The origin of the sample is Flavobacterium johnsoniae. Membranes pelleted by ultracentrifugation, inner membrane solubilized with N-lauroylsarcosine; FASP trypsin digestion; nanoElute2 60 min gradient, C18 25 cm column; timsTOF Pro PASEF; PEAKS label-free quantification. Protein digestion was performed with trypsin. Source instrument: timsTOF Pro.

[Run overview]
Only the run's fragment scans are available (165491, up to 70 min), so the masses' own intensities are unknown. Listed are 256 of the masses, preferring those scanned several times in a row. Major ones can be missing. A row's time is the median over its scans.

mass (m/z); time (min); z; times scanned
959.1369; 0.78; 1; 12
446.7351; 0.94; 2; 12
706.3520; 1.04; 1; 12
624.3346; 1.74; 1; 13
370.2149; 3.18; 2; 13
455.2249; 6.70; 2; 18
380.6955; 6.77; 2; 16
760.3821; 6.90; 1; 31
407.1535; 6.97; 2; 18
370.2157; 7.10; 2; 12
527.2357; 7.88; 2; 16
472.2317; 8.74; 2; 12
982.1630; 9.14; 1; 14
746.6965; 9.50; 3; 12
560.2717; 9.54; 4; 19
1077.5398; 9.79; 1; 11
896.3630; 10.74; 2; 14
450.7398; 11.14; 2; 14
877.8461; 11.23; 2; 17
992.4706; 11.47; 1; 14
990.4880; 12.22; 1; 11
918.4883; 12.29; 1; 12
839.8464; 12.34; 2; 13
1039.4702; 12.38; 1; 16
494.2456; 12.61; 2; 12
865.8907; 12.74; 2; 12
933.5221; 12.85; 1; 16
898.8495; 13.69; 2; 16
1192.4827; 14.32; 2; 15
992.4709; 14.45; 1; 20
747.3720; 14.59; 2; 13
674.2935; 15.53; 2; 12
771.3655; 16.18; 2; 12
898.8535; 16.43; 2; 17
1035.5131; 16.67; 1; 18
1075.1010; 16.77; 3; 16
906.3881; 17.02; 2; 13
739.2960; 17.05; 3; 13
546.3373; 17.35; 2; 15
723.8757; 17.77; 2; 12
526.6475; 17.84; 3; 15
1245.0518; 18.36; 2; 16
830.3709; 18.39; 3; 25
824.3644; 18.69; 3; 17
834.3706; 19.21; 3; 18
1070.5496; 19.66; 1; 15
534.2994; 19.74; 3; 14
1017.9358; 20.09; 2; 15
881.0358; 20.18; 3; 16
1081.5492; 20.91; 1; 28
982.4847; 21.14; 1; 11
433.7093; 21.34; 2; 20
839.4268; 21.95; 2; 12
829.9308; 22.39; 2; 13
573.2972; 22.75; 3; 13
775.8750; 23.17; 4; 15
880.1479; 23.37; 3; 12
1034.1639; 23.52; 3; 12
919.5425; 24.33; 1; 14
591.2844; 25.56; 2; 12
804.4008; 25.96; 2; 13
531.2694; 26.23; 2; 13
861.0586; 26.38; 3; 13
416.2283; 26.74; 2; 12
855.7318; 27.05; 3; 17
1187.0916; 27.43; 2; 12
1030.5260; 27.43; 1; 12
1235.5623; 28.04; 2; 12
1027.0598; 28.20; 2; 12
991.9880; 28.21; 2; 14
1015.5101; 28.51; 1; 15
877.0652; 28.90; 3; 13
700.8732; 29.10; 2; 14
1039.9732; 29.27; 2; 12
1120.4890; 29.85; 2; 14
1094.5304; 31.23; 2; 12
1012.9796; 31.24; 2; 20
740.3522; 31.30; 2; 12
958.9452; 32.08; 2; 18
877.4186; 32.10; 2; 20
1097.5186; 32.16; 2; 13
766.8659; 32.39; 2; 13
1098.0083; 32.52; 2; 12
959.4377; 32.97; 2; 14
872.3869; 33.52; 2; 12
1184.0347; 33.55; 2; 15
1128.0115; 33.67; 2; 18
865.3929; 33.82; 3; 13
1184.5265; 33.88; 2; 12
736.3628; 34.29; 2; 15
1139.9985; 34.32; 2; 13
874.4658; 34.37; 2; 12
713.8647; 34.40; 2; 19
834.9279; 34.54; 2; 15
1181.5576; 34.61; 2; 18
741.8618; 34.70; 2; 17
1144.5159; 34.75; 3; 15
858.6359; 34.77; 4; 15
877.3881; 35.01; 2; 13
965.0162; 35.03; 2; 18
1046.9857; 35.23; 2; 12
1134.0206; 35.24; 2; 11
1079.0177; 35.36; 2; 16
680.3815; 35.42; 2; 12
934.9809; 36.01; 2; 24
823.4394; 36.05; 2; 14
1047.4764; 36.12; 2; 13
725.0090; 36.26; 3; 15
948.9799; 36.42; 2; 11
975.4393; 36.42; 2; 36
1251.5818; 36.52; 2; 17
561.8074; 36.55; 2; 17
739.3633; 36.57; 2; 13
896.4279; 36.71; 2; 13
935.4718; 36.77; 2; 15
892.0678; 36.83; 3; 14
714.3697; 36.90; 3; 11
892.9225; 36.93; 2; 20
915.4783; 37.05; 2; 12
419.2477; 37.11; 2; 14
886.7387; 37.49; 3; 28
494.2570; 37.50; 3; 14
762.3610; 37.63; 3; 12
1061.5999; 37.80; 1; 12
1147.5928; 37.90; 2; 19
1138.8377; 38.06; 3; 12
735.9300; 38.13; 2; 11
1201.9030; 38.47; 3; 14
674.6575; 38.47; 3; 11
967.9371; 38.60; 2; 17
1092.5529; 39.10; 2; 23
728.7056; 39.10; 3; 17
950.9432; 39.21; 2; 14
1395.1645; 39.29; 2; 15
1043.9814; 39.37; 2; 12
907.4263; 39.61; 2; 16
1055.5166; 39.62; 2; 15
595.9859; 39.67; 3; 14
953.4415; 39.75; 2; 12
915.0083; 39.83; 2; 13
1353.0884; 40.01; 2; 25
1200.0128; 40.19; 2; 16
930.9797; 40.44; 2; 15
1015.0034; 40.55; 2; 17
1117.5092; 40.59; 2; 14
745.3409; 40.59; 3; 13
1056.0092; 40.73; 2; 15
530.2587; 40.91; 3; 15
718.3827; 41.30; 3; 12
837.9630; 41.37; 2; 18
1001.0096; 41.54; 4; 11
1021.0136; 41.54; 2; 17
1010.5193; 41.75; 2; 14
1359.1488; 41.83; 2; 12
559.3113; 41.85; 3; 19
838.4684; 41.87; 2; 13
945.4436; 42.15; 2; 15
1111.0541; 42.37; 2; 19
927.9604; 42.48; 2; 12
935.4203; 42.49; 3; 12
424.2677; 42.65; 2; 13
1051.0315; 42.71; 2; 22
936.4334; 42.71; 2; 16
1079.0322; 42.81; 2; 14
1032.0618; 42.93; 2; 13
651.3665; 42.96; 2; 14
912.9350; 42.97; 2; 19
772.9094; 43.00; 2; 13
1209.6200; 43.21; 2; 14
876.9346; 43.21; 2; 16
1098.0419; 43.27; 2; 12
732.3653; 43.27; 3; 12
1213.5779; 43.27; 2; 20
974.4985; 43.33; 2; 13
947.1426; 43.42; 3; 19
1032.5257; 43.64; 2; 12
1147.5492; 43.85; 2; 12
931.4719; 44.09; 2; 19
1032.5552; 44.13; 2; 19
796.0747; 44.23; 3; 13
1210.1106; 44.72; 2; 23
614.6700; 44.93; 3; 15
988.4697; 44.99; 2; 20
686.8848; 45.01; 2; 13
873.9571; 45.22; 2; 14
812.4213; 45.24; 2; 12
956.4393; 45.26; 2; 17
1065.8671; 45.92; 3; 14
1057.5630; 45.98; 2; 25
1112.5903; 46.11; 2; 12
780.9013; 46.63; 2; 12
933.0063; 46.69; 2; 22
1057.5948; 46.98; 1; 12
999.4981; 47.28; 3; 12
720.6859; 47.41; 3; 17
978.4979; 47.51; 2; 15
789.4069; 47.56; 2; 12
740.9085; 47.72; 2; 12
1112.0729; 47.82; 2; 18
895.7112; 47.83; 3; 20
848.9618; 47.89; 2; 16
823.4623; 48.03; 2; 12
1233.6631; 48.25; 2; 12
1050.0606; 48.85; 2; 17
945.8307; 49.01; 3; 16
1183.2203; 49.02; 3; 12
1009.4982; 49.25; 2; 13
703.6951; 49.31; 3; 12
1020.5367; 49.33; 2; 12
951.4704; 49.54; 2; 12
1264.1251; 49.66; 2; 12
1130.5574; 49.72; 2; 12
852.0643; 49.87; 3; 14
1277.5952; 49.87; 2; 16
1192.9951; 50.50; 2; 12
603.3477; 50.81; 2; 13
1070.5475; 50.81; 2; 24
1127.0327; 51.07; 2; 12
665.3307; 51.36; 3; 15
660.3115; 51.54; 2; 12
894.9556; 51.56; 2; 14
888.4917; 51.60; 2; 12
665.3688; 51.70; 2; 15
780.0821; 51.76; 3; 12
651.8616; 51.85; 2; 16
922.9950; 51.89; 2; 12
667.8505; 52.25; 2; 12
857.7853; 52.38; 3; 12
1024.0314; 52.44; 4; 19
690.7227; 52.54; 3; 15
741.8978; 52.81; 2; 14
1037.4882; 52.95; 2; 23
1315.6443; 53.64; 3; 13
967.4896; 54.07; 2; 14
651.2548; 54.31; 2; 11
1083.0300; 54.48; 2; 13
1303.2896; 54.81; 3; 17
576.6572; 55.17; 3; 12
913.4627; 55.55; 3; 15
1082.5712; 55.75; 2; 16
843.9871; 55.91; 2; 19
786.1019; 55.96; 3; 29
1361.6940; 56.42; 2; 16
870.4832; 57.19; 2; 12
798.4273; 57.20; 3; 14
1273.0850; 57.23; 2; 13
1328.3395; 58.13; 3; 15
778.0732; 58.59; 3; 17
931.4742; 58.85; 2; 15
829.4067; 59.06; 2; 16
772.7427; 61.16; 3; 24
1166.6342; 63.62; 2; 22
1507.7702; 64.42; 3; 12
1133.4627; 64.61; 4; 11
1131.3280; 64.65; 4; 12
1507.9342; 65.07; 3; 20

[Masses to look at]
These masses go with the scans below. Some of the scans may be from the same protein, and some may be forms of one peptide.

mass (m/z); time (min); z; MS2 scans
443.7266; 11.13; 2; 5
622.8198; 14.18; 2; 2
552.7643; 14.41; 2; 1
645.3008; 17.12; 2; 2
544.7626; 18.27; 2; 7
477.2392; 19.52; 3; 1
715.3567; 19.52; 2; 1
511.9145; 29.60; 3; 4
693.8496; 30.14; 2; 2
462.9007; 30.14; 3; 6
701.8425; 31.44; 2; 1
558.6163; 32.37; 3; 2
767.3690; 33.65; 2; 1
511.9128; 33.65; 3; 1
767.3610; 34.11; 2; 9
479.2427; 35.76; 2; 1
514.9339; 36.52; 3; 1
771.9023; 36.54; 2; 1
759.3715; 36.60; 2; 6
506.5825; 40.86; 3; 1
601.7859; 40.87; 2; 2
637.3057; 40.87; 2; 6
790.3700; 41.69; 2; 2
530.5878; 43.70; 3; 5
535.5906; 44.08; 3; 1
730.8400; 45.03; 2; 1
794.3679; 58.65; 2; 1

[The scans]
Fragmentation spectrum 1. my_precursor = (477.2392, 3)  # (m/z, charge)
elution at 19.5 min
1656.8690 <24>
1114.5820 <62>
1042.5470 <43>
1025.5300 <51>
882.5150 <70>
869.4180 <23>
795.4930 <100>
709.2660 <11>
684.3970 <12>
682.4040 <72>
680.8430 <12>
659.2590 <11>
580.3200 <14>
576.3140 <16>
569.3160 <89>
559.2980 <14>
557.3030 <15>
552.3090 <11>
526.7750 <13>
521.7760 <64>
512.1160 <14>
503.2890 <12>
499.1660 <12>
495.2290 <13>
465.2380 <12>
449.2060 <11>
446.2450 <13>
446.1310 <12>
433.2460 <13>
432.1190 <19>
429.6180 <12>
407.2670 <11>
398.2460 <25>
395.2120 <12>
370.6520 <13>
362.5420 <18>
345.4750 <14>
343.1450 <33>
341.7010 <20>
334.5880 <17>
Assignments: y6 at 795.4930 | y4 at 569.3160 | y5 at 682.4040 | y7 at 882.5150 | y8++ at 521.7760 | y8-NH3 at 1025.5300 | y8 at 1042.5470 | y6++ at 398.2460 | y5++ at 341.7010 | y9++ at 557.3030 | y7-NH3++ at 433.2460
Assignment: ANMAC[Carbamidomethyl]SLIEHKR (0.99)

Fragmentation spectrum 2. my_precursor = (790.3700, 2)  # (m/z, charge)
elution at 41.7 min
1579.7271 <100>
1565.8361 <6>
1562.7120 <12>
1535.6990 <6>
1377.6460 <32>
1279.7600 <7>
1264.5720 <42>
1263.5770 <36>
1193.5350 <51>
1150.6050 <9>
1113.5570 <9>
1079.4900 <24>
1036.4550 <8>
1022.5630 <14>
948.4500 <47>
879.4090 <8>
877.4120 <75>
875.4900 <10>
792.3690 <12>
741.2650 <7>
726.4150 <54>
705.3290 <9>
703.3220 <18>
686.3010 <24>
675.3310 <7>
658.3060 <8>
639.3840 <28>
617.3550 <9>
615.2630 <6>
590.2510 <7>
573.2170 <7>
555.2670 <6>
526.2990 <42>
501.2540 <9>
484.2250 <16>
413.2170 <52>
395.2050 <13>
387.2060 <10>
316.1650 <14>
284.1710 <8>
Assignments: precursor at 1579.7271 | y7 at 877.4120 | y6 at 726.4150 | y3 at 413.2170 | y10 at 1193.5350 | y8 at 948.4500 | y4 at 526.2990 | y11 at 1264.5720 | y12 at 1377.6460 | y5 at 639.3840 | y9 at 1079.4900 | b7-NH3 at 686.3010 | b7 at 703.3220 | b5-NH3 at 484.2250 | b3 at 316.1650 | y3-H2O at 395.2050 | b4 at 387.2060 | b5 at 501.2540 | y2 at 284.1710 | a7 at 675.3310 | b6-NH3 at 615.2630
Assignment: AMLANMAC[Trioxidation]SLIEHK (0.90)

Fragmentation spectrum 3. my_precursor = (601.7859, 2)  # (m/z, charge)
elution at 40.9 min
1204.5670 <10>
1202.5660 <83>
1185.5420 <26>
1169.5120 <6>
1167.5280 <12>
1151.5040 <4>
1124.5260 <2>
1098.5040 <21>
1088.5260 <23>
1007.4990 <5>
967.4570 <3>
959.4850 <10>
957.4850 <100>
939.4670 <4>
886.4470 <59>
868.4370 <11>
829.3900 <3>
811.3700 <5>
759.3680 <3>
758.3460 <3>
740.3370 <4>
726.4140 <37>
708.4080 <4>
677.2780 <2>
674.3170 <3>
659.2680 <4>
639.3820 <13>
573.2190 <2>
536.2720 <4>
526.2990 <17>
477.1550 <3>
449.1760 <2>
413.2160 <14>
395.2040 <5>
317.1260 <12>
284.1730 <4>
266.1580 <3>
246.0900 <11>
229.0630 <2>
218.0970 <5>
Relative to scan 2, this peptide measures about 377.17 Da lighter. Shared peaks include scan 2's y2, y3, y4, y5 and y6.
Assignments: y8 at 957.4850 | precursor at 1202.5660 | y7 at 886.4470 | y6 at 726.4140 | y9 at 1088.5260 | y4 at 526.2990 | y3 at 413.2160 | y5 at 639.3820 | b3 at 317.1260 | y7-H2O at 868.4370 | b2 at 246.0900 | y3-H2O at 395.2040 | a2 at 218.0970 | b6-H2O at 659.2680 | y2 at 284.1730 | y8-H2O at 939.4670 | y6-H2O at 708.4080 | b4 at 477.1550 | b6 at 677.2780 | b2-NH3 at 229.0630
Assignment: NMAC[Carbamidomethyl]SLIEHK (0.99)

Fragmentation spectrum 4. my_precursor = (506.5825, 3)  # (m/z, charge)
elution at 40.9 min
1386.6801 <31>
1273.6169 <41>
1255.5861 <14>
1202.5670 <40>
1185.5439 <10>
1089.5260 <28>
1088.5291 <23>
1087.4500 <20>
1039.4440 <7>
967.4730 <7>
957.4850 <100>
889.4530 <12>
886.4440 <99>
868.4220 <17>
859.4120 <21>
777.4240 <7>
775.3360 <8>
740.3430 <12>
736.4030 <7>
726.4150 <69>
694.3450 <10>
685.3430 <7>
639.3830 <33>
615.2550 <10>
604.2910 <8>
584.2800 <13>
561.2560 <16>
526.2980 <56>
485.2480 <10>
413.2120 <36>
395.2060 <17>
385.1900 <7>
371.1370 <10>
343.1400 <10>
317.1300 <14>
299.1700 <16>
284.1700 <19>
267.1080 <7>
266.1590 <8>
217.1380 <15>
Relative to scan 3, the neutral mass is about 315.17 Da heavier. The peaks in common include that scan's y2, y3, y4, y5, y6, y7, y8 and y9. Shifted by that mass: scan 3's b2 to 561.2560 (b5 here).
Assignments: y8 at 957.4850 | y7 at 886.4440 | y6 at 726.4150 | y4 at 526.2980 | y11 at 1273.6169 | y10 at 1202.5670 | y3 at 413.2120 | y5 at 639.3830 | y12 at 1386.6801 | y9 M+1 at 1089.5260 | y9 at 1088.5291 | y2 at 284.1700 | y7-H2O at 868.4220 | y3-H2O at 395.2060 | int. LAN at 299.1700 | b5 at 561.2560 | a2 at 217.1380 | y11-H2O at 1255.5861 | int. ANM at 317.1300 | y10-NH3 at 1185.5439 | b6-NH3 at 615.2550 | y2-H2O at 266.1590 | int. EH at 267.1080 | y12-NH3++ at 685.3430
Assignment: MLANMAC[Carbamidomethyl]SLIEHK (0.99)

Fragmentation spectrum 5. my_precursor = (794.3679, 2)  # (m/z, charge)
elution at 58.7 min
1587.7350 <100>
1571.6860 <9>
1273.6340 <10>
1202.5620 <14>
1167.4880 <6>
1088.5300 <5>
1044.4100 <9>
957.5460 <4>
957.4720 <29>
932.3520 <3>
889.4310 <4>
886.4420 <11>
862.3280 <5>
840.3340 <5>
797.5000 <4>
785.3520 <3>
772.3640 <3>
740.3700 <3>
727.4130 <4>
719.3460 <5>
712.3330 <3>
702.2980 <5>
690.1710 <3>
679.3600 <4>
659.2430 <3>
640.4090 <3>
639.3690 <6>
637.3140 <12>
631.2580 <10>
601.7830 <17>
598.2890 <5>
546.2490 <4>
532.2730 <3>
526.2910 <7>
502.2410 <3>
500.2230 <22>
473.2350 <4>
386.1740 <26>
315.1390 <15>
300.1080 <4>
Assignments: -
Assignment: no peptide assigned

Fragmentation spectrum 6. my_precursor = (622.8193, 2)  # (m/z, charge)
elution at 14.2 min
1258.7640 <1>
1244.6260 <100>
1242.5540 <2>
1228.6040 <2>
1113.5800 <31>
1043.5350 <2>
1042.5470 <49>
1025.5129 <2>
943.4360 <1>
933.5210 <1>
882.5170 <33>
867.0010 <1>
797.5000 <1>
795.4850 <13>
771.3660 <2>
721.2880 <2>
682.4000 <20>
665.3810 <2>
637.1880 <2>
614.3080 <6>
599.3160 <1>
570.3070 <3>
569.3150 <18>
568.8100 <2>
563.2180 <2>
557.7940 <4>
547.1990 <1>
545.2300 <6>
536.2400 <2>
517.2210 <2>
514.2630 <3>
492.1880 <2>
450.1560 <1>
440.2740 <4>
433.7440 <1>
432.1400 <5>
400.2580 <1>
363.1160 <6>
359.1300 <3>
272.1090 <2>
Against scan 1, this peptide measures about 185.07 Da lighter. Shared peaks include that scan's y4, y5, y6, y7 and y8.
Assignments: precursor at 1244.6260 | y8 at 1042.5470 | y7 at 882.5170 | y9 at 1113.5800 | y5 at 682.4000 | y4 at 569.3150 | y6 at 795.4850 | b3 at 363.1160 | precursor-NH3++ at 614.3080 | b4-H2O at 432.1400 | y3 at 440.2740 | y8-NH3 at 1025.5129
Assignment: MAC[Carbamidomethyl]SLIEHKR (0.99)

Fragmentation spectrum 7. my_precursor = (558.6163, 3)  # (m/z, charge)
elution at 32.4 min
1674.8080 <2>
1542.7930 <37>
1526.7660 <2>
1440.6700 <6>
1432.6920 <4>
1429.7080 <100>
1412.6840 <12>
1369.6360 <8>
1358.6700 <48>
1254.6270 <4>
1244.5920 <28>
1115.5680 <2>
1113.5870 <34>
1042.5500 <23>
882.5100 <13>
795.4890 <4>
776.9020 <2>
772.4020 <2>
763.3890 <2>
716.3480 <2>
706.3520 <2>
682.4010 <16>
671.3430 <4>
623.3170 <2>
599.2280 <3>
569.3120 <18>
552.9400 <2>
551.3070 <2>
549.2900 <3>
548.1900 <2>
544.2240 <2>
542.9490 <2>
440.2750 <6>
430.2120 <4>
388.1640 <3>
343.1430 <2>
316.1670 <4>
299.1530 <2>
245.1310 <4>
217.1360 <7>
Relative to scan 4, this peptide measures about 156.10 Da heavier. Moved by the same mass: scan 4's y2 to 440.2750 (y3 here), y3 to 569.3120 (y4 here), y4 to 682.4010 (y5 here), y5 to 795.4890 (y6 here), y6 to 882.5100 (y7 here).
Assignments: y12 at 1429.7080 | y11 at 1358.6700 | y13 at 1542.7930 | y9 at 1113.5870 | y8 at 1042.5500 | y4 at 569.3120 | y5 at 682.4010 | y7 at 882.5100 | y12-NH3 at 1412.6840 | a2 at 217.1360 | y3 at 440.2750 | b2 at 245.1310 | b4 at 430.2120 | y6 at 795.4890 | b3 at 316.1670 | int. ANMA at 388.1640 | y12-H2O++ at 706.3520 | y4-H2O at 551.3070 | b5-NH3 at 544.2240 | precursor-NH3+++ at 552.9400 | y13-NH3++ at 763.3890
Assignment: MLANMAC[Carbamidomethyl]SLIEHKR (0.99)

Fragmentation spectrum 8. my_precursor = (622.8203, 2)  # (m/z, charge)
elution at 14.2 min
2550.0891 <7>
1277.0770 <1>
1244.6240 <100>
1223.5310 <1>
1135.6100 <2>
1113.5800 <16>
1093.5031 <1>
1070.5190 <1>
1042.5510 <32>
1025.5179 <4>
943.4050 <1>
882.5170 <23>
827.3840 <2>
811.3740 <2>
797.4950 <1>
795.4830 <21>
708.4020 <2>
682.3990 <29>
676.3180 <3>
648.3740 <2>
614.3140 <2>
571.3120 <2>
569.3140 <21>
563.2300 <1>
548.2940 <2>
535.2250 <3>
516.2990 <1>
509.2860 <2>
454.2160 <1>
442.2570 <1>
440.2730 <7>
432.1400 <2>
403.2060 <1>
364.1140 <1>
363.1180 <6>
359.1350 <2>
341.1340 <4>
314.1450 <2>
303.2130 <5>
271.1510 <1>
Same precursor as scan 6 and at about the same time. Shared peaks include scan 6's b3, y3, y4, y5, y6, y7, y8 and y9.
Assignments: precursor at 1244.6240 | y8 at 1042.5510 | y5 at 682.3990 | y7 at 882.5170 | y6 at 795.4830 | y4 at 569.3140 | y9 at 1113.5800 | y3 at 440.2730 | b3 at 363.1180 | y2 at 303.2130 | y8-NH3 at 1025.5179 | b6 at 676.3180 | b4-H2O at 432.1400 | y9-H2O++ at 548.2940 | b9 at 1070.5190 | b5 at 563.2300
Assignment: MAC[Carbamidomethyl]SLIEHKR (0.99)

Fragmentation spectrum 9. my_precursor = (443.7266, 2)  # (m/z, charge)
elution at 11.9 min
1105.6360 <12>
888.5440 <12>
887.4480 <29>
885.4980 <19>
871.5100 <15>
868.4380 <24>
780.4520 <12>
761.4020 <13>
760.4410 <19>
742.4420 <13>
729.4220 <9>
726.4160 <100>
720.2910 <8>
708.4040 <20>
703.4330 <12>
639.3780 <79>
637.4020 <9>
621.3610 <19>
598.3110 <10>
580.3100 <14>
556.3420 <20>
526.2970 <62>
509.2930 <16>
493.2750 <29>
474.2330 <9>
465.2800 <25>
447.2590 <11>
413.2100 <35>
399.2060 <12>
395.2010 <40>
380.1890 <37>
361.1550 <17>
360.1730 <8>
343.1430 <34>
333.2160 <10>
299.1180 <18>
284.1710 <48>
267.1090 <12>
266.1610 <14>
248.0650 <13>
Compared with scan 3, this peptide measures about 316.12 Da lighter. Recurring here: that scan's y2, y3, y4, y5 and y6. Shifted by that mass: that scan's b6 to 361.1550 (b3 here).
Assignments: y6 at 726.4160 | y5 at 639.3780 | y4 at 526.2970 | y2 at 284.1710 | y3-H2O at 395.2010 | int. IEH at 380.1890 | y3 at 413.2100 | b3-H2O at 343.1430 | int. LIEH at 493.2750 | y6-H2O at 708.4040 | y5-H2O at 621.3610 | b3 at 361.1550 | y2-H2O at 266.1610 | b2 at 248.0650 | int. EH at 267.1090 | b4 at 474.2330
Assignment: C[Carbamidomethyl]SLIEHK (0.99)

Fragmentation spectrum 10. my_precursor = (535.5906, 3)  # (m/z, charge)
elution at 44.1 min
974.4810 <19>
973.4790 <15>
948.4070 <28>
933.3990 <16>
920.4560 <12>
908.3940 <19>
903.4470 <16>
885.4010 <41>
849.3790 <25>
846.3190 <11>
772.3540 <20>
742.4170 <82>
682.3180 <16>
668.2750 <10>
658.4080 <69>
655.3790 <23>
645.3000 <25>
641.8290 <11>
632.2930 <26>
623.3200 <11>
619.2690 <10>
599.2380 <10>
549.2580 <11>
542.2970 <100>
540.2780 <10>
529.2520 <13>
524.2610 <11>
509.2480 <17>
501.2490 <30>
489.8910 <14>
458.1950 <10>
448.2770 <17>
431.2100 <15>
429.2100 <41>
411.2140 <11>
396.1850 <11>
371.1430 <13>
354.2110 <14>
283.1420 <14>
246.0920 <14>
Assignments: y4 at 542.2970 | y6 at 742.4170 | y3 at 429.2100 | y7-NH3 at 885.4010 | b5 at 501.2490 | b6 at 632.2930 | y11++ at 645.3000 | y5 at 655.3790 | y8 at 973.4790 | y2-NH3 at 283.1420 | int. NM at 246.0920 | b8-NH3 at 846.3190
Assignment: AMLANMAC[Carbamidomethyl]SLIEH[Oxidation]K (0.35)

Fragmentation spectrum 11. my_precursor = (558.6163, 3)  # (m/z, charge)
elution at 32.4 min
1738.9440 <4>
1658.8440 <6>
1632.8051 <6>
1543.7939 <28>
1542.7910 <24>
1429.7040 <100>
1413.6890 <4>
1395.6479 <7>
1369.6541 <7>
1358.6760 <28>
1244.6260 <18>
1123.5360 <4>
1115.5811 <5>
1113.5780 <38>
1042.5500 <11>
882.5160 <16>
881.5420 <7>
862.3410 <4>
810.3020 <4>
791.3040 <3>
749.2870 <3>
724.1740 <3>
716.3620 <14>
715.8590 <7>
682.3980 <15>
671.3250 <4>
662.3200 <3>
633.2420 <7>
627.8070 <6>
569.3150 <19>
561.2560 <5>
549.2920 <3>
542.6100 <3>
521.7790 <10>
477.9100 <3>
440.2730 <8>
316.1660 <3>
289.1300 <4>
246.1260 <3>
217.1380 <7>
Same precursor as scan 7 and at about the same time. Recurring here: that scan's y4, y5, y7, y8, y9, y11, y12 and y13.
Assignments: y12 at 1429.7040 | y9 at 1113.5780 | y11 at 1358.6760 | y13 M+1 at 1543.7939 | y13 at 1542.7910 | y4 at 569.3150 | y10 at 1244.6260 | y7 at 882.5160 | y5 at 682.3980 | y8 at 1042.5500 | y8++ at 521.7790 | y3 at 440.2730 | a2 at 217.1380 | b5 at 561.2560 | y11-NH3++ at 671.3250 | b8-NH3 at 862.3410 | b3 at 316.1660
Assignment: MLANMAC[Carbamidomethyl]SLIEHKR (0.99)

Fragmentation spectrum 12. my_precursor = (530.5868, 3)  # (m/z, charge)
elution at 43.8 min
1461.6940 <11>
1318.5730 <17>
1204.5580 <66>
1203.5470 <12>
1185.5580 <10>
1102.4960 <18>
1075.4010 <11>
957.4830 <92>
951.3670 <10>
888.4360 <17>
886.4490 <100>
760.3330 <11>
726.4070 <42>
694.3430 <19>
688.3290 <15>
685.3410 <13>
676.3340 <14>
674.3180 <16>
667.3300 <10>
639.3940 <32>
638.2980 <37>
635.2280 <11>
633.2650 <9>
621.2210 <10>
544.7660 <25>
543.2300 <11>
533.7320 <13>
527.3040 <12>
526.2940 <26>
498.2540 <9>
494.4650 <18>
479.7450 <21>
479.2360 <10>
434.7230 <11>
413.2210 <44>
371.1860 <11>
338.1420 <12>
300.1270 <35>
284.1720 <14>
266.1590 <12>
Against scan 2, this peptide measures about 10.01 Da heavier. Recurring here: that scan's y2, y3, y4, y5 and y6. Moved by the same mass: scan 2's y10 to 1203.5470.
Assignments: y7 at 886.4490 | y8 at 957.4830 | y3 at 413.2210 | y6 at 726.4070 | y5 at 639.3940 | y4 at 526.2940 | y9++ at 544.7660 | y12++ at 694.3430 | y2 at 284.1720 | y12-H2O++ at 685.3410 | y2-H2O at 266.1590 | y10 at 1203.5470 | y7-H2O++ at 434.7230 | b9 at 951.3670 | y8++ at 479.2360 | y10-H2O at 1185.5580 | b6 at 633.2650
Assignment: AMLAN[Deamidated]MAC[Carbamidomethyl]SLIEHK (0.98)

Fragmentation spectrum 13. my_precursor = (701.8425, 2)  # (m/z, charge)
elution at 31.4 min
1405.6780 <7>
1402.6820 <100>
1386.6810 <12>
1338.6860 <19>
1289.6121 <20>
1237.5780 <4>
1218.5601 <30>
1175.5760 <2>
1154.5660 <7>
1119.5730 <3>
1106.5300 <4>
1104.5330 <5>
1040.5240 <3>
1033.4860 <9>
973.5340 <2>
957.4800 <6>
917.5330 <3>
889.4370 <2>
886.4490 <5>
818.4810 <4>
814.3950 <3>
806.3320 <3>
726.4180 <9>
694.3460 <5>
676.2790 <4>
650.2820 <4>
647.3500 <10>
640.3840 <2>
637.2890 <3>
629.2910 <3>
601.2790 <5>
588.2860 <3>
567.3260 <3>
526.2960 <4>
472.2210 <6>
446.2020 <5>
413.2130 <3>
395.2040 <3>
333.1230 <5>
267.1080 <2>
Against scan 4, the neutral mass is about 115.06 Da lighter. The peaks in common include that scan's y3, y4, y6, y7 and y8. Shifted by that mass: scan 4's b5 to 446.2020 (b4 here).
Assignments: precursor at 1402.6820 | y10 at 1218.5601 | y11 at 1289.6121 | y6 at 726.4180 | y10-CH4SO at 1154.5660 | y8 at 957.4800 | y7 at 886.4490 | y10-NH3++ at 601.2790 | y9 at 1104.5330 | int. ANM[Oxidation] at 333.1230 | b4 at 446.2020 | y4 at 526.2960 | y3-H2O at 395.2040 | y3 at 413.2130 | y9-CH4SO at 1040.5240
Assignment: LANM[Oxidation]AC[Carbamidomethyl]SLIEHK (0.99)

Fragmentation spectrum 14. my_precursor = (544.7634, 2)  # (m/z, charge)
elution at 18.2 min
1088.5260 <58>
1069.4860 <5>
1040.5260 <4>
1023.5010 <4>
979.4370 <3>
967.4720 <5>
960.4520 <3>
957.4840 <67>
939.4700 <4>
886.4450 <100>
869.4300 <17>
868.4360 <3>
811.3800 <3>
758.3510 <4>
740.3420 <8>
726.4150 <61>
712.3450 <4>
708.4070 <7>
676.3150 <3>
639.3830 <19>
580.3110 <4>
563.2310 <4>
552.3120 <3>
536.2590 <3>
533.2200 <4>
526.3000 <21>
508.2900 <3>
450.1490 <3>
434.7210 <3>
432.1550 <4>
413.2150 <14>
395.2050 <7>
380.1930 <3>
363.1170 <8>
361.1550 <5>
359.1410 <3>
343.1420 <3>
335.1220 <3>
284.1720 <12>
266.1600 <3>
Against scan 3, this peptide measures about 114.04 Da lighter. Shared peaks include that scan's y2, y3, y4, y5, y6, y7 and y8. Moved by the same mass: scan 3's b4 to 363.1170 (b3 here), b6 to 563.2310 (b5 here).
Assignments: y7 at 886.4450 | y8 at 957.4840 | y6 at 726.4150 | precursor at 1088.5260 | y4 at 526.3000 | y5 at 639.3830 | y3 at 413.2150 | y2 at 284.1720 | b3 at 363.1170 | y3-H2O at 395.2050 | y6-H2O at 708.4070 | int. C[Carbamidomethyl]SL at 361.1550 | b5 at 563.2310 | y8-H2O at 939.4700 | y7-H2O at 868.4360 | y7-H2O++ at 434.7210 | int. C[Carbamidomethyl]SL-H2O at 343.1420 | int. IEH at 380.1930 | a3 at 335.1220 | b4 at 450.1490 | y4-H2O at 508.2900 | y2-H2O at 266.1600 | b6 at 676.3150
Assignment: MAC[Carbamidomethyl]SLIEHK (0.99)

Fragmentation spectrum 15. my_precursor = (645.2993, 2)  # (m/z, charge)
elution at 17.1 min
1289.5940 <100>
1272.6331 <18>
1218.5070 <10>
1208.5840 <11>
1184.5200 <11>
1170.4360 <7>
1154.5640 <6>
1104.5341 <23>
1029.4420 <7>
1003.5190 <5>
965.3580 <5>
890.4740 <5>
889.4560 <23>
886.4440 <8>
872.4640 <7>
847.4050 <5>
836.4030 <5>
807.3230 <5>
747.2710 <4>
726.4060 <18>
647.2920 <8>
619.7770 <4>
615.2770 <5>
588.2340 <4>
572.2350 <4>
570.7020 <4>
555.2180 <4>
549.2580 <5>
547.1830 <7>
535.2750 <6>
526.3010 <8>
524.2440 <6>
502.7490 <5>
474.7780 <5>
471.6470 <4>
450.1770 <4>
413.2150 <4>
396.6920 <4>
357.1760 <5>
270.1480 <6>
Compared with scan 13, the neutral mass is about 113.09 Da lighter. Shared peaks include scan 13's y3, y4, y6, y7 and y9.
Assignments: precursor at 1289.5940 | y9 at 1104.5341 | y6 at 726.4060 | y7 at 886.4440 | y4 at 526.3010 | y10-CH4SO at 1154.5640 | b7-NH3 at 747.2710 | y3 at 413.2150
Assignment: ANM[Oxidation]AC[Carbamidomethyl]SLIEHK (0.99)

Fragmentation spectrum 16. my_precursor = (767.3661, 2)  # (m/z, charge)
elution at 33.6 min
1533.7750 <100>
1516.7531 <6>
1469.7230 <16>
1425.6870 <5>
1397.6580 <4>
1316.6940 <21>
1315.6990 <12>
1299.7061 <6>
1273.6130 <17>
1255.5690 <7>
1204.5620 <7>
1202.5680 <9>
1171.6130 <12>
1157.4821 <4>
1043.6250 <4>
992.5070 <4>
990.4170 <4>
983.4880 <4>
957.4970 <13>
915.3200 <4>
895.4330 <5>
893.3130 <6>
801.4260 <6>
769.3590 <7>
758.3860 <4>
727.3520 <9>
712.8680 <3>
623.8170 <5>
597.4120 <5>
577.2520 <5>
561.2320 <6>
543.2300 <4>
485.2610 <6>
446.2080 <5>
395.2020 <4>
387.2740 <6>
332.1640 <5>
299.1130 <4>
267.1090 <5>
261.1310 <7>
Relative to scan 4, the neutral mass is about 15.99 Da heavier. Shared peaks include that scan's y8, y10 and y11. Shifted by that mass: that scan's b5 to 577.2520.
Assignments: y11 at 1273.6130 | y8 at 957.4970 | y10 at 1202.5680 | y11-H2O at 1255.5690 | b2 at 261.1310 | b4 at 446.2080 | b3 at 332.1640 | b5 at 577.2520 | y3-H2O at 395.2020 | b9-H2O at 990.4170
Assignment: M[Oxidation]LANMAC[Carbamidomethyl]SLIEHK (0.70)

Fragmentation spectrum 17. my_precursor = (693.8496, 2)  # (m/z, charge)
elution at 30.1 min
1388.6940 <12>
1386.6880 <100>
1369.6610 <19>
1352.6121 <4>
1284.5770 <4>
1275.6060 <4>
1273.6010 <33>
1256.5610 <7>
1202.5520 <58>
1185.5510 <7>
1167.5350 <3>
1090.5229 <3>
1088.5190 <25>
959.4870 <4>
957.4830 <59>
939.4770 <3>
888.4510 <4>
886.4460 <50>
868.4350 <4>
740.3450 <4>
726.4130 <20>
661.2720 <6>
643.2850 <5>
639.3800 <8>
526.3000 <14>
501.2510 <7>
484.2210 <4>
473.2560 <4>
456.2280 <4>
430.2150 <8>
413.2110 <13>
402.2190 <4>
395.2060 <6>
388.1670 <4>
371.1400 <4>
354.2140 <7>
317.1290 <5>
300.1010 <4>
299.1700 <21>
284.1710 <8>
Relative to scan 13, this peptide measures about 15.99 Da lighter. Recurring here: that scan's y3, y4, y6, y7 and y8. Shifted by that mass: scan 13's b4 to 430.2150, y10 to 1202.5520, y11 to 1273.6010.
Assignments: precursor at 1386.6880 | y8 at 957.4830 | y10 at 1202.5520 | y7 at 886.4460 | y11 at 1273.6010 | y9 at 1088.5190 | b3 at 299.1700 | y6 at 726.4130 | y4 at 526.3000 | y3 at 413.2110 | y2 at 284.1710 | y5 at 639.3800 | b4 at 430.2150 | y10-NH3 at 1185.5510 | y11-NH3 at 1256.5610 | b5 at 501.2510 | b6 at 661.2720 | y3-H2O at 395.2060 | int. ANM at 317.1290 | y7-H2O at 868.4350 | int. ANMA at 388.1670 | b5-NH3 at 484.2210 | a5 at 473.2560 | a4 at 402.2190 | y8-H2O at 939.4770
Assignment: LANMAC[Carbamidomethyl]SLIEHK (0.99)

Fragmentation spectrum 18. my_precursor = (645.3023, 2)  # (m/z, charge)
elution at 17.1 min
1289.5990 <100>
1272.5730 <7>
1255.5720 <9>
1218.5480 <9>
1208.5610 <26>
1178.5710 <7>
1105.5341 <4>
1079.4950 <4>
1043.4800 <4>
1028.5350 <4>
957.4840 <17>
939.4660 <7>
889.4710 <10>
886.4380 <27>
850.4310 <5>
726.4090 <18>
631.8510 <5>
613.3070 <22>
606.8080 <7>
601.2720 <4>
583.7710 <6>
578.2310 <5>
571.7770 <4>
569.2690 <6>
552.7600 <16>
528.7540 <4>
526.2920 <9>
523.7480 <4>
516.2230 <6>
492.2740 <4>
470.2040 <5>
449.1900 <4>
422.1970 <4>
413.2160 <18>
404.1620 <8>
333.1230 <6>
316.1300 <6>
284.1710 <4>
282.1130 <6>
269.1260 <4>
Same precursor as scan 15 and at about the same time. Recurring here: that scan's y3, y4, y6 and y7.
Assignments: precursor at 1289.5990 | y7 at 886.4380 | y3 at 413.2160 | y6 at 726.4090 | y8 at 957.4840 | y9++ at 552.7600 | y10 at 1218.5480 | y4 at 526.2920 | b4 at 404.1620 | y8-H2O at 939.4660 | b3 at 333.1230 | b10-CH4SO at 1079.4950 | y2 at 284.1710 | y10-NH3++ at 601.2720 | b3-CH4SO at 269.1260
Assignment: ANM[Oxidation]AC[Carbamidomethyl]SLIEHK (0.99)

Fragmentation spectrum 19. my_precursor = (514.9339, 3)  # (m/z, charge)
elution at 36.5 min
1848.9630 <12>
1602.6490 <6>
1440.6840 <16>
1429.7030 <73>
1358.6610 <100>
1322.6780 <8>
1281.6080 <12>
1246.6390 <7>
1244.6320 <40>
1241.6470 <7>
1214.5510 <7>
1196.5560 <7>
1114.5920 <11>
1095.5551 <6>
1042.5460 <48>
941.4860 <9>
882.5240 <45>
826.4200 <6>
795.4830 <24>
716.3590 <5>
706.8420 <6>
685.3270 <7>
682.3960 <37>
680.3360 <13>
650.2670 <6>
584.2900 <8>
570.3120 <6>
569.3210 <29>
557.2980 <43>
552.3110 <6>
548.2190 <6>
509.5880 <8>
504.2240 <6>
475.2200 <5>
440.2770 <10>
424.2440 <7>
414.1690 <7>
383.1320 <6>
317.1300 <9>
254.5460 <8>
Relative to scan 1, this peptide measures about 113.08 Da heavier. The peaks in common include scan 1's y4, y5, y6, y7, y8 and y9++.
Assignments: y11 at 1358.6610 | y12 at 1429.7030 | y8 at 1042.5460 | y7 at 882.5240 | y9++ at 557.2980 | y10 at 1244.6320 | y5 at 682.3960 | y4 at 569.3210 | y6 at 795.4830 | y3 at 440.2770 | int. ANM at 317.1300 | y9-H2O at 1095.5551 | y12-NH3++ at 706.8420
Assignment: LANMAC[Carbamidomethyl]SLIEHKR (0.99)

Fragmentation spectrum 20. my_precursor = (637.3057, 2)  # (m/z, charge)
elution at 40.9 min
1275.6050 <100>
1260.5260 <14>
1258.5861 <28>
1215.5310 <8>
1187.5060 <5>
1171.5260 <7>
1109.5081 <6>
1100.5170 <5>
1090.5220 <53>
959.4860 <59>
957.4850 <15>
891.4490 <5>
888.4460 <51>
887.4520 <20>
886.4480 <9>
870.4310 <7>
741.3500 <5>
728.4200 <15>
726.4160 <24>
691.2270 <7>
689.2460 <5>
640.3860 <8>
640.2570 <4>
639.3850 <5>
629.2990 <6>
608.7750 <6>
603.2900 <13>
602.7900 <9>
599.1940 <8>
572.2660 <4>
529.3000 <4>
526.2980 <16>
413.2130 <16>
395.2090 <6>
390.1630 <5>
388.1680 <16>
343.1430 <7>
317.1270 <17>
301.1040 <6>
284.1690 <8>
Compared with scan 15, the neutral mass is about 15.99 Da lighter. Shared peaks include that scan's y3, y4, y6 and y7.
Assignments: y6 at 726.4160 | b3 at 317.1270 | b4 at 388.1680 | y4 at 526.2980 | y3 at 413.2130 | y8 at 957.4850 | y7 at 886.4480 | y2 at 284.1690 | b10-H2O at 1109.5081 | y3-H2O at 395.2090 | y5 at 639.3850
Assignment: ANMAC[Carbamidomethyl]SLIEHK (0.99)

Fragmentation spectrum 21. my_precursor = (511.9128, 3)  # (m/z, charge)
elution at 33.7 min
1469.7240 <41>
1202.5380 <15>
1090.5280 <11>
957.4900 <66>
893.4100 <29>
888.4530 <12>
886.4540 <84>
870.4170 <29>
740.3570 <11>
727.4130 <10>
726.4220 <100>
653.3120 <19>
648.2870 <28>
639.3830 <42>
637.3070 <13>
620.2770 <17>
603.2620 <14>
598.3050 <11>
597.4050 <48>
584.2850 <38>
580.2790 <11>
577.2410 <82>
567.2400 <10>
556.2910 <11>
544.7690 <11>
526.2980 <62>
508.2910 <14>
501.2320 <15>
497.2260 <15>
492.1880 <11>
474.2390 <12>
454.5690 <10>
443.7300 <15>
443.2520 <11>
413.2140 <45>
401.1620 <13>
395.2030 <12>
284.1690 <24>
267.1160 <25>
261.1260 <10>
Against scan 4, this peptide measures about 15.99 Da heavier. Recurring here: scan 4's y2, y3, y4, y5, y6, y7 and y8. Shifted by that mass: scan 4's b5 to 577.2410.
Assignments: y6 at 726.4220 | y7 at 886.4540 | b5 at 577.2410 | y8 at 957.4900 | y4 at 526.2980 | y3 at 413.2140 | y5 at 639.3830 | b6-CH4SO at 584.2850 | b6 at 648.2870 | y2 at 284.1690 | y7++ at 443.7300 | y4-H2O at 508.2910 | y11++ at 637.3070 | y3-H2O at 395.2030 | int. C[Carbamidomethyl]SLI at 474.2390 | y9++ at 544.7690 | int. SLIE at 443.2520 | b2 at 261.1260
Assignment: M[Oxidation]LANMAC[Carbamidomethyl]SLIEHK (0.99)

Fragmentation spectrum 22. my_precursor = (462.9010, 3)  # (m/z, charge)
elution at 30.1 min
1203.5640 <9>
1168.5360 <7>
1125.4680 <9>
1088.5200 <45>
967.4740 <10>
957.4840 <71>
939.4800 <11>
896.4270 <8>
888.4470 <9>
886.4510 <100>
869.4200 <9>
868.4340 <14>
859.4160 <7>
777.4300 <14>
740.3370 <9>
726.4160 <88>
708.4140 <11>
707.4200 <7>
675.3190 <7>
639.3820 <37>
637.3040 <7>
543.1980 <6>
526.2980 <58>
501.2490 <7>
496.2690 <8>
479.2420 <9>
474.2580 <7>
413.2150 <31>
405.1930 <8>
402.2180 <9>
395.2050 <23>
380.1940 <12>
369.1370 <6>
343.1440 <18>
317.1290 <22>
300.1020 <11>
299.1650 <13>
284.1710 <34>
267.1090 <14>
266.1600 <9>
Same neutral mass as scan 17, at another charge and at about the same time. The peaks in common include that scan's y2, y3, y4, y5, y6, y7, y8 and y9.
Assignments: y7 at 886.4510 | y6 at 726.4160 | y8 at 957.4840 | y4 at 526.2980 | y9 at 1088.5200 | y5 at 639.3820 | y2 at 284.1710 | y3 at 413.2150 | y3-H2O at 395.2050 | int. ANM at 317.1290 | y7-H2O at 868.4340 | int. EH at 267.1090 | int. IEH at 380.1940 | y8-H2O at 939.4800 | y2-H2O at 266.1600 | y7-NH3 at 869.4200 | y8++ at 479.2420 | y11++ at 637.3040 | b5 at 501.2490
Assignment: LANMAC[Carbamidomethyl]SLIEHK (0.99)

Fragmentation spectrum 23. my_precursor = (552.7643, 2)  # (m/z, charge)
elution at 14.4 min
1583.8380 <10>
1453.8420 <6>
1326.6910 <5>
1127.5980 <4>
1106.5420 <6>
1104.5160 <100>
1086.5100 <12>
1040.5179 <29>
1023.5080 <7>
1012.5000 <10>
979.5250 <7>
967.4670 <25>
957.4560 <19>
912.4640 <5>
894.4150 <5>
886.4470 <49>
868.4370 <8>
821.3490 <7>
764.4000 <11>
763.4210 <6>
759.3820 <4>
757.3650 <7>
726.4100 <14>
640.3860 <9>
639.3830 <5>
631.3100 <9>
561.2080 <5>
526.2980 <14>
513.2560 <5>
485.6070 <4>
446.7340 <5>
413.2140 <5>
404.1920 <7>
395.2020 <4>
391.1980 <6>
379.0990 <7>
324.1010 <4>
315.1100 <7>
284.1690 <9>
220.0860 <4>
Against scan 14, this peptide measures about 16.00 Da heavier. The peaks in common include scan 14's y2, y3, y4, y5, y6 and y7.
Assignments: precursor at 1104.5160 | y7 at 886.4470 | y4 at 526.2980 | y6 at 726.4100 | y2 at 284.1690 | y7-H2O at 868.4370 | b7 at 821.3490 | b3-CH4SO at 315.1100 | b5-H2O at 561.2080 | y5 at 639.3830 | b8-CH4SO at 894.4150 | y3 at 413.2140 | y3-H2O at 395.2020
Assignment: M[Oxidation]AC[Carbamidomethyl]SLIEHK (0.99)

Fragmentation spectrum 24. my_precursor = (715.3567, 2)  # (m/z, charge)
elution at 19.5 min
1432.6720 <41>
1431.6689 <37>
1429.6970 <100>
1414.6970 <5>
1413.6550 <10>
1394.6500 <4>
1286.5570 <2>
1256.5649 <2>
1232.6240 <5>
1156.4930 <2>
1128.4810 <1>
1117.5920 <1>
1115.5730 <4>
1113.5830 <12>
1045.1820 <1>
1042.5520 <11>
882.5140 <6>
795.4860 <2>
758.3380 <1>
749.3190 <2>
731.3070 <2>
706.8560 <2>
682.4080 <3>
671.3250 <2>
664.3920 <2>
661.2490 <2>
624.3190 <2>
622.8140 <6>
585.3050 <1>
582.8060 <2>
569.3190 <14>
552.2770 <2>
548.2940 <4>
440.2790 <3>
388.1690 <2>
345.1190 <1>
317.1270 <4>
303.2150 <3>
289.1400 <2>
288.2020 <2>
Same neutral mass as scan 1, at another charge and at about the same time. Shared peaks include that scan's y4, y5, y6, y7 and y8.
Assignments: y4 at 569.3190 | y9 at 1113.5830 | y8 at 1042.5520 | y7 at 882.5140 | y10++ at 622.8140 | b3 at 317.1270 | y9-H2O++ at 548.2940 | y3 at 440.2790 | y2 at 303.2150 | y5 at 682.4080 | y6 at 795.4860 | y11-NH3++ at 671.3250 | b4 at 388.1690 | precursor-NH3++ at 706.8560 | y5-H2O at 664.3920
Assignment: ANMAC[Carbamidomethyl]SLIEHKR (0.99)

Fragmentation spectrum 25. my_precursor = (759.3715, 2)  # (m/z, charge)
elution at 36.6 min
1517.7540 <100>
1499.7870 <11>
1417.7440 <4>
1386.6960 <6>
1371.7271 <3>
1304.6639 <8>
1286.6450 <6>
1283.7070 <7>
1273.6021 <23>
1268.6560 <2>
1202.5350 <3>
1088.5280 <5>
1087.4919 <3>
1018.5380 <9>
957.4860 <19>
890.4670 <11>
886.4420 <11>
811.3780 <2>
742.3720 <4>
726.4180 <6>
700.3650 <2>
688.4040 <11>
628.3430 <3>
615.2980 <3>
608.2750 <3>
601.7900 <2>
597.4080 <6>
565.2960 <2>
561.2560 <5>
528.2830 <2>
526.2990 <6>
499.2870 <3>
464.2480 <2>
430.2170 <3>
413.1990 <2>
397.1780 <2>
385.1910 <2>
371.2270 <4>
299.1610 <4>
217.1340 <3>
The same neutral mass as scan 4, in a different charge state, but 4 min earlier. The peaks in common include scan 4's b5, y4, y6, y7, y8, y9, y11 and y12.
Assignments: y11 at 1273.6021 | y8 at 957.4860 | y7 at 886.4420 | y6 at 726.4180 | y12 at 1386.6960 | y4 at 526.2990 | y9 at 1088.5280 | b5 at 561.2560 | b4 at 430.2170 | y10++ at 601.7900
Assignment: MLANMAC[Carbamidomethyl]SLIEHK (0.99)

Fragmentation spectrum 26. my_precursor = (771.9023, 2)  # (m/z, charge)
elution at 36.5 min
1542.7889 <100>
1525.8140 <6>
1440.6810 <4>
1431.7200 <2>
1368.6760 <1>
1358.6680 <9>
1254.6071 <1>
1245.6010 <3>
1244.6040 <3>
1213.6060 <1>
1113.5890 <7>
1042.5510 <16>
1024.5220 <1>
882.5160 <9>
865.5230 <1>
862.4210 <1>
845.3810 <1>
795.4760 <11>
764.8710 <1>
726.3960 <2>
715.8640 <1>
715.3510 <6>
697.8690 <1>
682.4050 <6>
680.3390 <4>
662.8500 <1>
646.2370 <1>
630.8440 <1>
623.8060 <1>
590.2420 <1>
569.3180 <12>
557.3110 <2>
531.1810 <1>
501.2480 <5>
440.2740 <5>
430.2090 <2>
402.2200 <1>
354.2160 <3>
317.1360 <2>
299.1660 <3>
Same neutral mass as scan 19, in a different charge state and at about the same time. Shared peaks include that scan's y3, y4, y5, y6, y7, y8 and y11.
Assignments: precursor at 1542.7889 | y8 at 1042.5510 | y4 at 569.3180 | y6 at 795.4760 | y7 at 882.5160 | y11 at 1358.6680 | y9 at 1113.5890 | y12++ at 715.3510 | y5 at 682.4050 | b5 at 501.2480 | y3 at 440.2740 | y10 M+1 at 1245.6010 | b3 at 299.1660 | y10 at 1244.6040 | b4 at 430.2090 | b12 at 1368.6760 | y8-H2O at 1024.5220 | a4 at 402.2200
Assignment: LANMAC[Carbamidomethyl]SLIEHKR (0.99)

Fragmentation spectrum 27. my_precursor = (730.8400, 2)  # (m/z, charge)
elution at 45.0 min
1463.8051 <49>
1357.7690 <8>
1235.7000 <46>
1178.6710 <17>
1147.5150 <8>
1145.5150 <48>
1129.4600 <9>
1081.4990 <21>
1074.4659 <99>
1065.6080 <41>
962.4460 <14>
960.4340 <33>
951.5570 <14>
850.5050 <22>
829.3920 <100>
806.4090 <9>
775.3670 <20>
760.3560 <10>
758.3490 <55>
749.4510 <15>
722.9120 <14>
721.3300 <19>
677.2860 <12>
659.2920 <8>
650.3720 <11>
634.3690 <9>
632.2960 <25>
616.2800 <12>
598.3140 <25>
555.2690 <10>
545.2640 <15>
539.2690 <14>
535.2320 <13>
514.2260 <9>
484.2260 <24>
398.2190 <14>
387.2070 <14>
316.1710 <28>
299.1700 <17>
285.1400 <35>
Against scan 2, this peptide measures about 119.06 Da lighter. Recurring here: scan 2's b3 and b4. Shifted by that mass: that scan's y7 to 758.3490 (y6 here), y8 to 829.3920 (y7 here), y9 to 960.4340 (y8 here), y10 to 1074.4659 (y9 here), y11 to 1145.5150 (y10 here).
Assignments: y7 at 829.3920 | y9 at 1074.4659 | y6 at 758.3490 | y10 at 1145.5150 | y8 at 960.4340 | b3 at 316.1710 | b6 at 632.2960 | y5 at 598.3140 | b5-NH3 at 484.2260 | b4 at 387.2070
Assignment: AMLANMAC[Carbamidomethyl]SLIEH (0.99)

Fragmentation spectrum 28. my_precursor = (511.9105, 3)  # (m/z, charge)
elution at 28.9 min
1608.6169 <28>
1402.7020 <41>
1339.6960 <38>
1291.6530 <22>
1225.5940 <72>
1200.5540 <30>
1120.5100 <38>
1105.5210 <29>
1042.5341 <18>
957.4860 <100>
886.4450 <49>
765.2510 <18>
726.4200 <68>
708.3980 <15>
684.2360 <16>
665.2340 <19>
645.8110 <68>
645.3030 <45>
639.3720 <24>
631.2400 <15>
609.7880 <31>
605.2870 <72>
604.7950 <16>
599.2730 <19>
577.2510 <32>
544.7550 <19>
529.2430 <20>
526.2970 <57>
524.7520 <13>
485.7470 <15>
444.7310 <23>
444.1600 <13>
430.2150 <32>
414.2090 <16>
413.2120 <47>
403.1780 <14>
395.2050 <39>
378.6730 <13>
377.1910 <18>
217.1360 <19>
Same precursor as scan 21, but 5 min earlier. A modification may sit on another residue here, which would move the fragments between the two sites. The peaks in common include that scan's b5, y3, y4, y5, y6, y7 and y8.
Assignments: y8 at 957.4860 | y6 at 726.4200 | y4 at 526.2970 | y7 at 886.4450 | y3 at 413.2120 | y11++ at 645.3030 | y12 at 1402.7020 | y3-H2O at 395.2050 | b4 at 430.2150 | b5 at 577.2510 | y10++ at 609.7880 | y10-H2O at 1200.5540 | y5 at 639.3720 | a2 at 217.1360 | y6-H2O at 708.3980
Assignment: MLANM[Oxidation]AC[Carbamidomethyl]SLIEHK (0.99)

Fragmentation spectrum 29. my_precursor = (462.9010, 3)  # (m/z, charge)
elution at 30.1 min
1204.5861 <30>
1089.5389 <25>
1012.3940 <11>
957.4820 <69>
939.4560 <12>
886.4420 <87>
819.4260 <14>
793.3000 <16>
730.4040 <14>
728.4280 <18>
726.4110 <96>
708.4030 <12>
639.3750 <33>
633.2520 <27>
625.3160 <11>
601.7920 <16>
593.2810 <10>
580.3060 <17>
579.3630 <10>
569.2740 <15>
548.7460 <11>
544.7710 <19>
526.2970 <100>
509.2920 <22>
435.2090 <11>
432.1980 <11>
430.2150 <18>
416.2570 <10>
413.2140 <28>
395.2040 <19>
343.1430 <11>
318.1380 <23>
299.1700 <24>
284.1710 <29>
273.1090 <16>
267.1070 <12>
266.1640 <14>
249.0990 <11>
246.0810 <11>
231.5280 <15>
The same precursor as scan 22 and at about the same time. Recurring here: scan 22's y2, y3, y4, y5, y6, y7 and y8.
Assignments: y4 at 526.2970 | y6 at 726.4110 | y7 at 886.4420 | y8 at 957.4820 | y5 at 639.3750 | y2 at 284.1710 | y3 at 413.2140 | b3 at 299.1700 | y9++ at 544.7710 | y3-H2O at 395.2040 | b4 at 430.2150 | y10++ at 601.7920 | y6-H2O at 708.4030 | y8-H2O at 939.4560 | int. EH at 267.1070 | int. EH-H2O at 249.0990 | y7-NH3++ at 435.2090
Assignment: LANMAC[Carbamidomethyl]SLIEHK (0.99)

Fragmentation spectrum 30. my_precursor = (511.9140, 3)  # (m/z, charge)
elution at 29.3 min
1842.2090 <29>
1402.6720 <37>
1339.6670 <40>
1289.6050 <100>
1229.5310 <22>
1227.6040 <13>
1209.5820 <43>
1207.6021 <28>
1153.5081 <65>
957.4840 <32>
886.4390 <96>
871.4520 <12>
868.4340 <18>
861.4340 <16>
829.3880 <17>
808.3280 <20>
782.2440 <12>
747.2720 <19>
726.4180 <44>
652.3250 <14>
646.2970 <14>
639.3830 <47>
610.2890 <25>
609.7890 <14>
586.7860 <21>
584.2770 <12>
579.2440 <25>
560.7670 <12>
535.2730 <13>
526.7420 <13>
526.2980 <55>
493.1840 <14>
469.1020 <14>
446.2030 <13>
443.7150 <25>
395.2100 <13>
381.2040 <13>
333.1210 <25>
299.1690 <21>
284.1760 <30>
Same precursor as scan 21, but 4 min earlier. A modification may sit on another residue here, which would move the fragments between the two sites. The peaks in common include scan 21's y2, y4, y5, y6, y7 and y8.
Assignments: y11 at 1289.6050 | y7 at 886.4390 | y4 at 526.2980 | y5 at 639.3830 | y6 at 726.4180 | y12 at 1402.6720 | y8 at 957.4840 | y2 at 284.1760 | int. ANM[Oxidation] at 333.1210 | b7 at 808.3280 | y7-H2O at 868.4340 | y10++ at 609.7890 | y3-H2O at 395.2100
Assignment: MLANM[Oxidation]AC[Carbamidomethyl]SLIEHK (0.85); or M[Oxidation]LANMAC[Carbamidomethyl]SLIEHK (0.15)
Too few site-determining ions to place the modification firmly.

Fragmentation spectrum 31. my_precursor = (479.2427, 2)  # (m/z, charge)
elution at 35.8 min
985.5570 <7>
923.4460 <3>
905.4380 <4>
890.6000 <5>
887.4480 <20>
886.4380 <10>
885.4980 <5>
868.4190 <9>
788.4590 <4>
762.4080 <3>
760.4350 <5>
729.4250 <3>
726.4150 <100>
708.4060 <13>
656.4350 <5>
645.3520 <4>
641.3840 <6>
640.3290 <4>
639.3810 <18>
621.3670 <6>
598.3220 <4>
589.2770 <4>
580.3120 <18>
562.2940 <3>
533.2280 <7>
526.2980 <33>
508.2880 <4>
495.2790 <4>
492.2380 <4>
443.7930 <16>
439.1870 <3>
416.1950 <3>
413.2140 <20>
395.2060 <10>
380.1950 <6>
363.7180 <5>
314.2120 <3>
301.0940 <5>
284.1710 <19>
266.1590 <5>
Compared with scan 9, the neutral mass is about 71.03 Da heavier. Shared peaks include that scan's y2, y3, y4, y5 and y6.
Assignments: y6 at 726.4150 | y4 at 526.2980 | y3 at 413.2140 | y2 at 284.1710 | y5 at 639.3810 | y6-H2O at 708.4060 | y7 at 886.4380 | y3-H2O at 395.2060 | int. IEH at 380.1950 | y5-H2O at 621.3670 | b3-H2O at 301.0940 | y2-H2O at 266.1590 | y4-H2O at 508.2880
Assignment: AC[Carbamidomethyl]SLIEHK (0.99)

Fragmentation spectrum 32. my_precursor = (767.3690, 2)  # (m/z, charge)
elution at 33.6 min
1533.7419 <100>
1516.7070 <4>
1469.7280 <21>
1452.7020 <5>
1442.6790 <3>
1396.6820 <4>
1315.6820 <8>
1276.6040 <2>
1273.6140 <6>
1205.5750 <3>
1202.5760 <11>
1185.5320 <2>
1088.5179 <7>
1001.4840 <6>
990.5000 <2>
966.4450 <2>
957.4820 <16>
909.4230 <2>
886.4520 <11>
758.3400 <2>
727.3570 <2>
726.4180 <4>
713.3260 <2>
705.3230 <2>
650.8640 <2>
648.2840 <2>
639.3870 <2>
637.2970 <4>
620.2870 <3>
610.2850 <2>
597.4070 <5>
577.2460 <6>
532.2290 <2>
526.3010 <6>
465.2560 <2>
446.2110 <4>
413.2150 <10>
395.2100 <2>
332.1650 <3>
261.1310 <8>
The same neutral mass as scan 30, in a different charge state, but 4 min later. A modification may sit on another residue here, which would move the fragments between the two sites. The peaks in common include scan 30's y4, y5, y6, y7 and y8.
Assignments: y8 at 957.4820 | y10 at 1202.5760 | y7 at 886.4520 | y3 at 413.2150 | b2 at 261.1310 | y9 at 1088.5179 | y11 at 1273.6140 | b5 at 577.2460 | y4 at 526.3010 | y11++ at 637.2970 | y6 at 726.4180 | b4 at 446.2110 | b3 at 332.1650 | y3-H2O at 395.2100 | y5 at 639.3870 | y10-NH3 at 1185.5320 | b6 at 648.2840
Assignment: M[Oxidation]LANMAC[Carbamidomethyl]SLIEHK (0.99)

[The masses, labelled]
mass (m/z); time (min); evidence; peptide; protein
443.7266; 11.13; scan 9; C[Carbamidomethyl]SLIEHK; rplQ
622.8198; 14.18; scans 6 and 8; MAC[Carbamidomethyl]SLIEHKR; rplQ
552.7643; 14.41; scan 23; M[Oxidation]AC[Carbamidomethyl]SLIEHK; rplQ
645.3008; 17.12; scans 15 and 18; ANM[Oxidation]AC[Carbamidomethyl]SLIEHK; rplQ
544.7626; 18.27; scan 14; MAC[Carbamidomethyl]SLIEHK; rplQ
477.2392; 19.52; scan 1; ANMAC[Carbamidomethyl]SLIEHKR; rplQ
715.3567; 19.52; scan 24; ANMAC[Carbamidomethyl]SLIEHKR; rplQ
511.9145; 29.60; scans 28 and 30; MLANM[Oxidation]AC[Carbamidomethyl]SLIEHK; rplQ
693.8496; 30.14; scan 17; LANMAC[Carbamidomethyl]SLIEHK; rplQ
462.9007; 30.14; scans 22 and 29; LANMAC[Carbamidomethyl]SLIEHK; rplQ
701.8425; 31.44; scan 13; LANM[Oxidation]AC[Carbamidomethyl]SLIEHK; rplQ
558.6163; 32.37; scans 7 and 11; MLANMAC[Carbamidomethyl]SLIEHKR; rplQ
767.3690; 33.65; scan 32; M[Oxidation]LANMAC[Carbamidomethyl]SLIEHK; rplQ
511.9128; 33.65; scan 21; M[Oxidation]LANMAC[Carbamidomethyl]SLIEHK; rplQ
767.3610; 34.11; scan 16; M[Oxidation]LANMAC[Carbamidomethyl]SLIEHK (uncertain); rplQ, if the peptide is right
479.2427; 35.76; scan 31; AC[Carbamidomethyl]SLIEHK; rplQ
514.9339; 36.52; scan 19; LANMAC[Carbamidomethyl]SLIEHKR; rplQ
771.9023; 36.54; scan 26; LANMAC[Carbamidomethyl]SLIEHKR; rplQ
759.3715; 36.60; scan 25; MLANMAC[Carbamidomethyl]SLIEHK; rplQ
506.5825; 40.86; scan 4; MLANMAC[Carbamidomethyl]SLIEHK; rplQ
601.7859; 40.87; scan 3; NMAC[Carbamidomethyl]SLIEHK; rplQ
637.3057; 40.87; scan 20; ANMAC[Carbamidomethyl]SLIEHK; rplQ
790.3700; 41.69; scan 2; AMLANMAC[Trioxidation]SLIEHK; rplQ
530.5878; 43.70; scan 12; AMLAN[Deamidated]MAC[Carbamidomethyl]SLIEHK; rplQ
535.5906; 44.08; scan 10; AMLANMAC[Carbamidomethyl]SLIEH[Oxidation]K (only a guess); rplQ, if the peptide is right
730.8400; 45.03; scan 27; AMLANMAC[Carbamidomethyl]SLIEH; rplQ
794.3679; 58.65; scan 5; not assigned; -

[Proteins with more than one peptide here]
- Scans 1, 2, 3, 4, 6, 7, 8, 9, 11, 12, 13, 14, 15, 17, 18, 19, 20, 21, 22, 23, 24, 25, 26, 27, 28, 29, 30, 31 and 32: 13 peptides of Large ribosomal subunit protein bL17 (rplQ, A5FN14). These scans cover residues 19-33 of its 163 residues. Scans 10 and 16 may belong here too.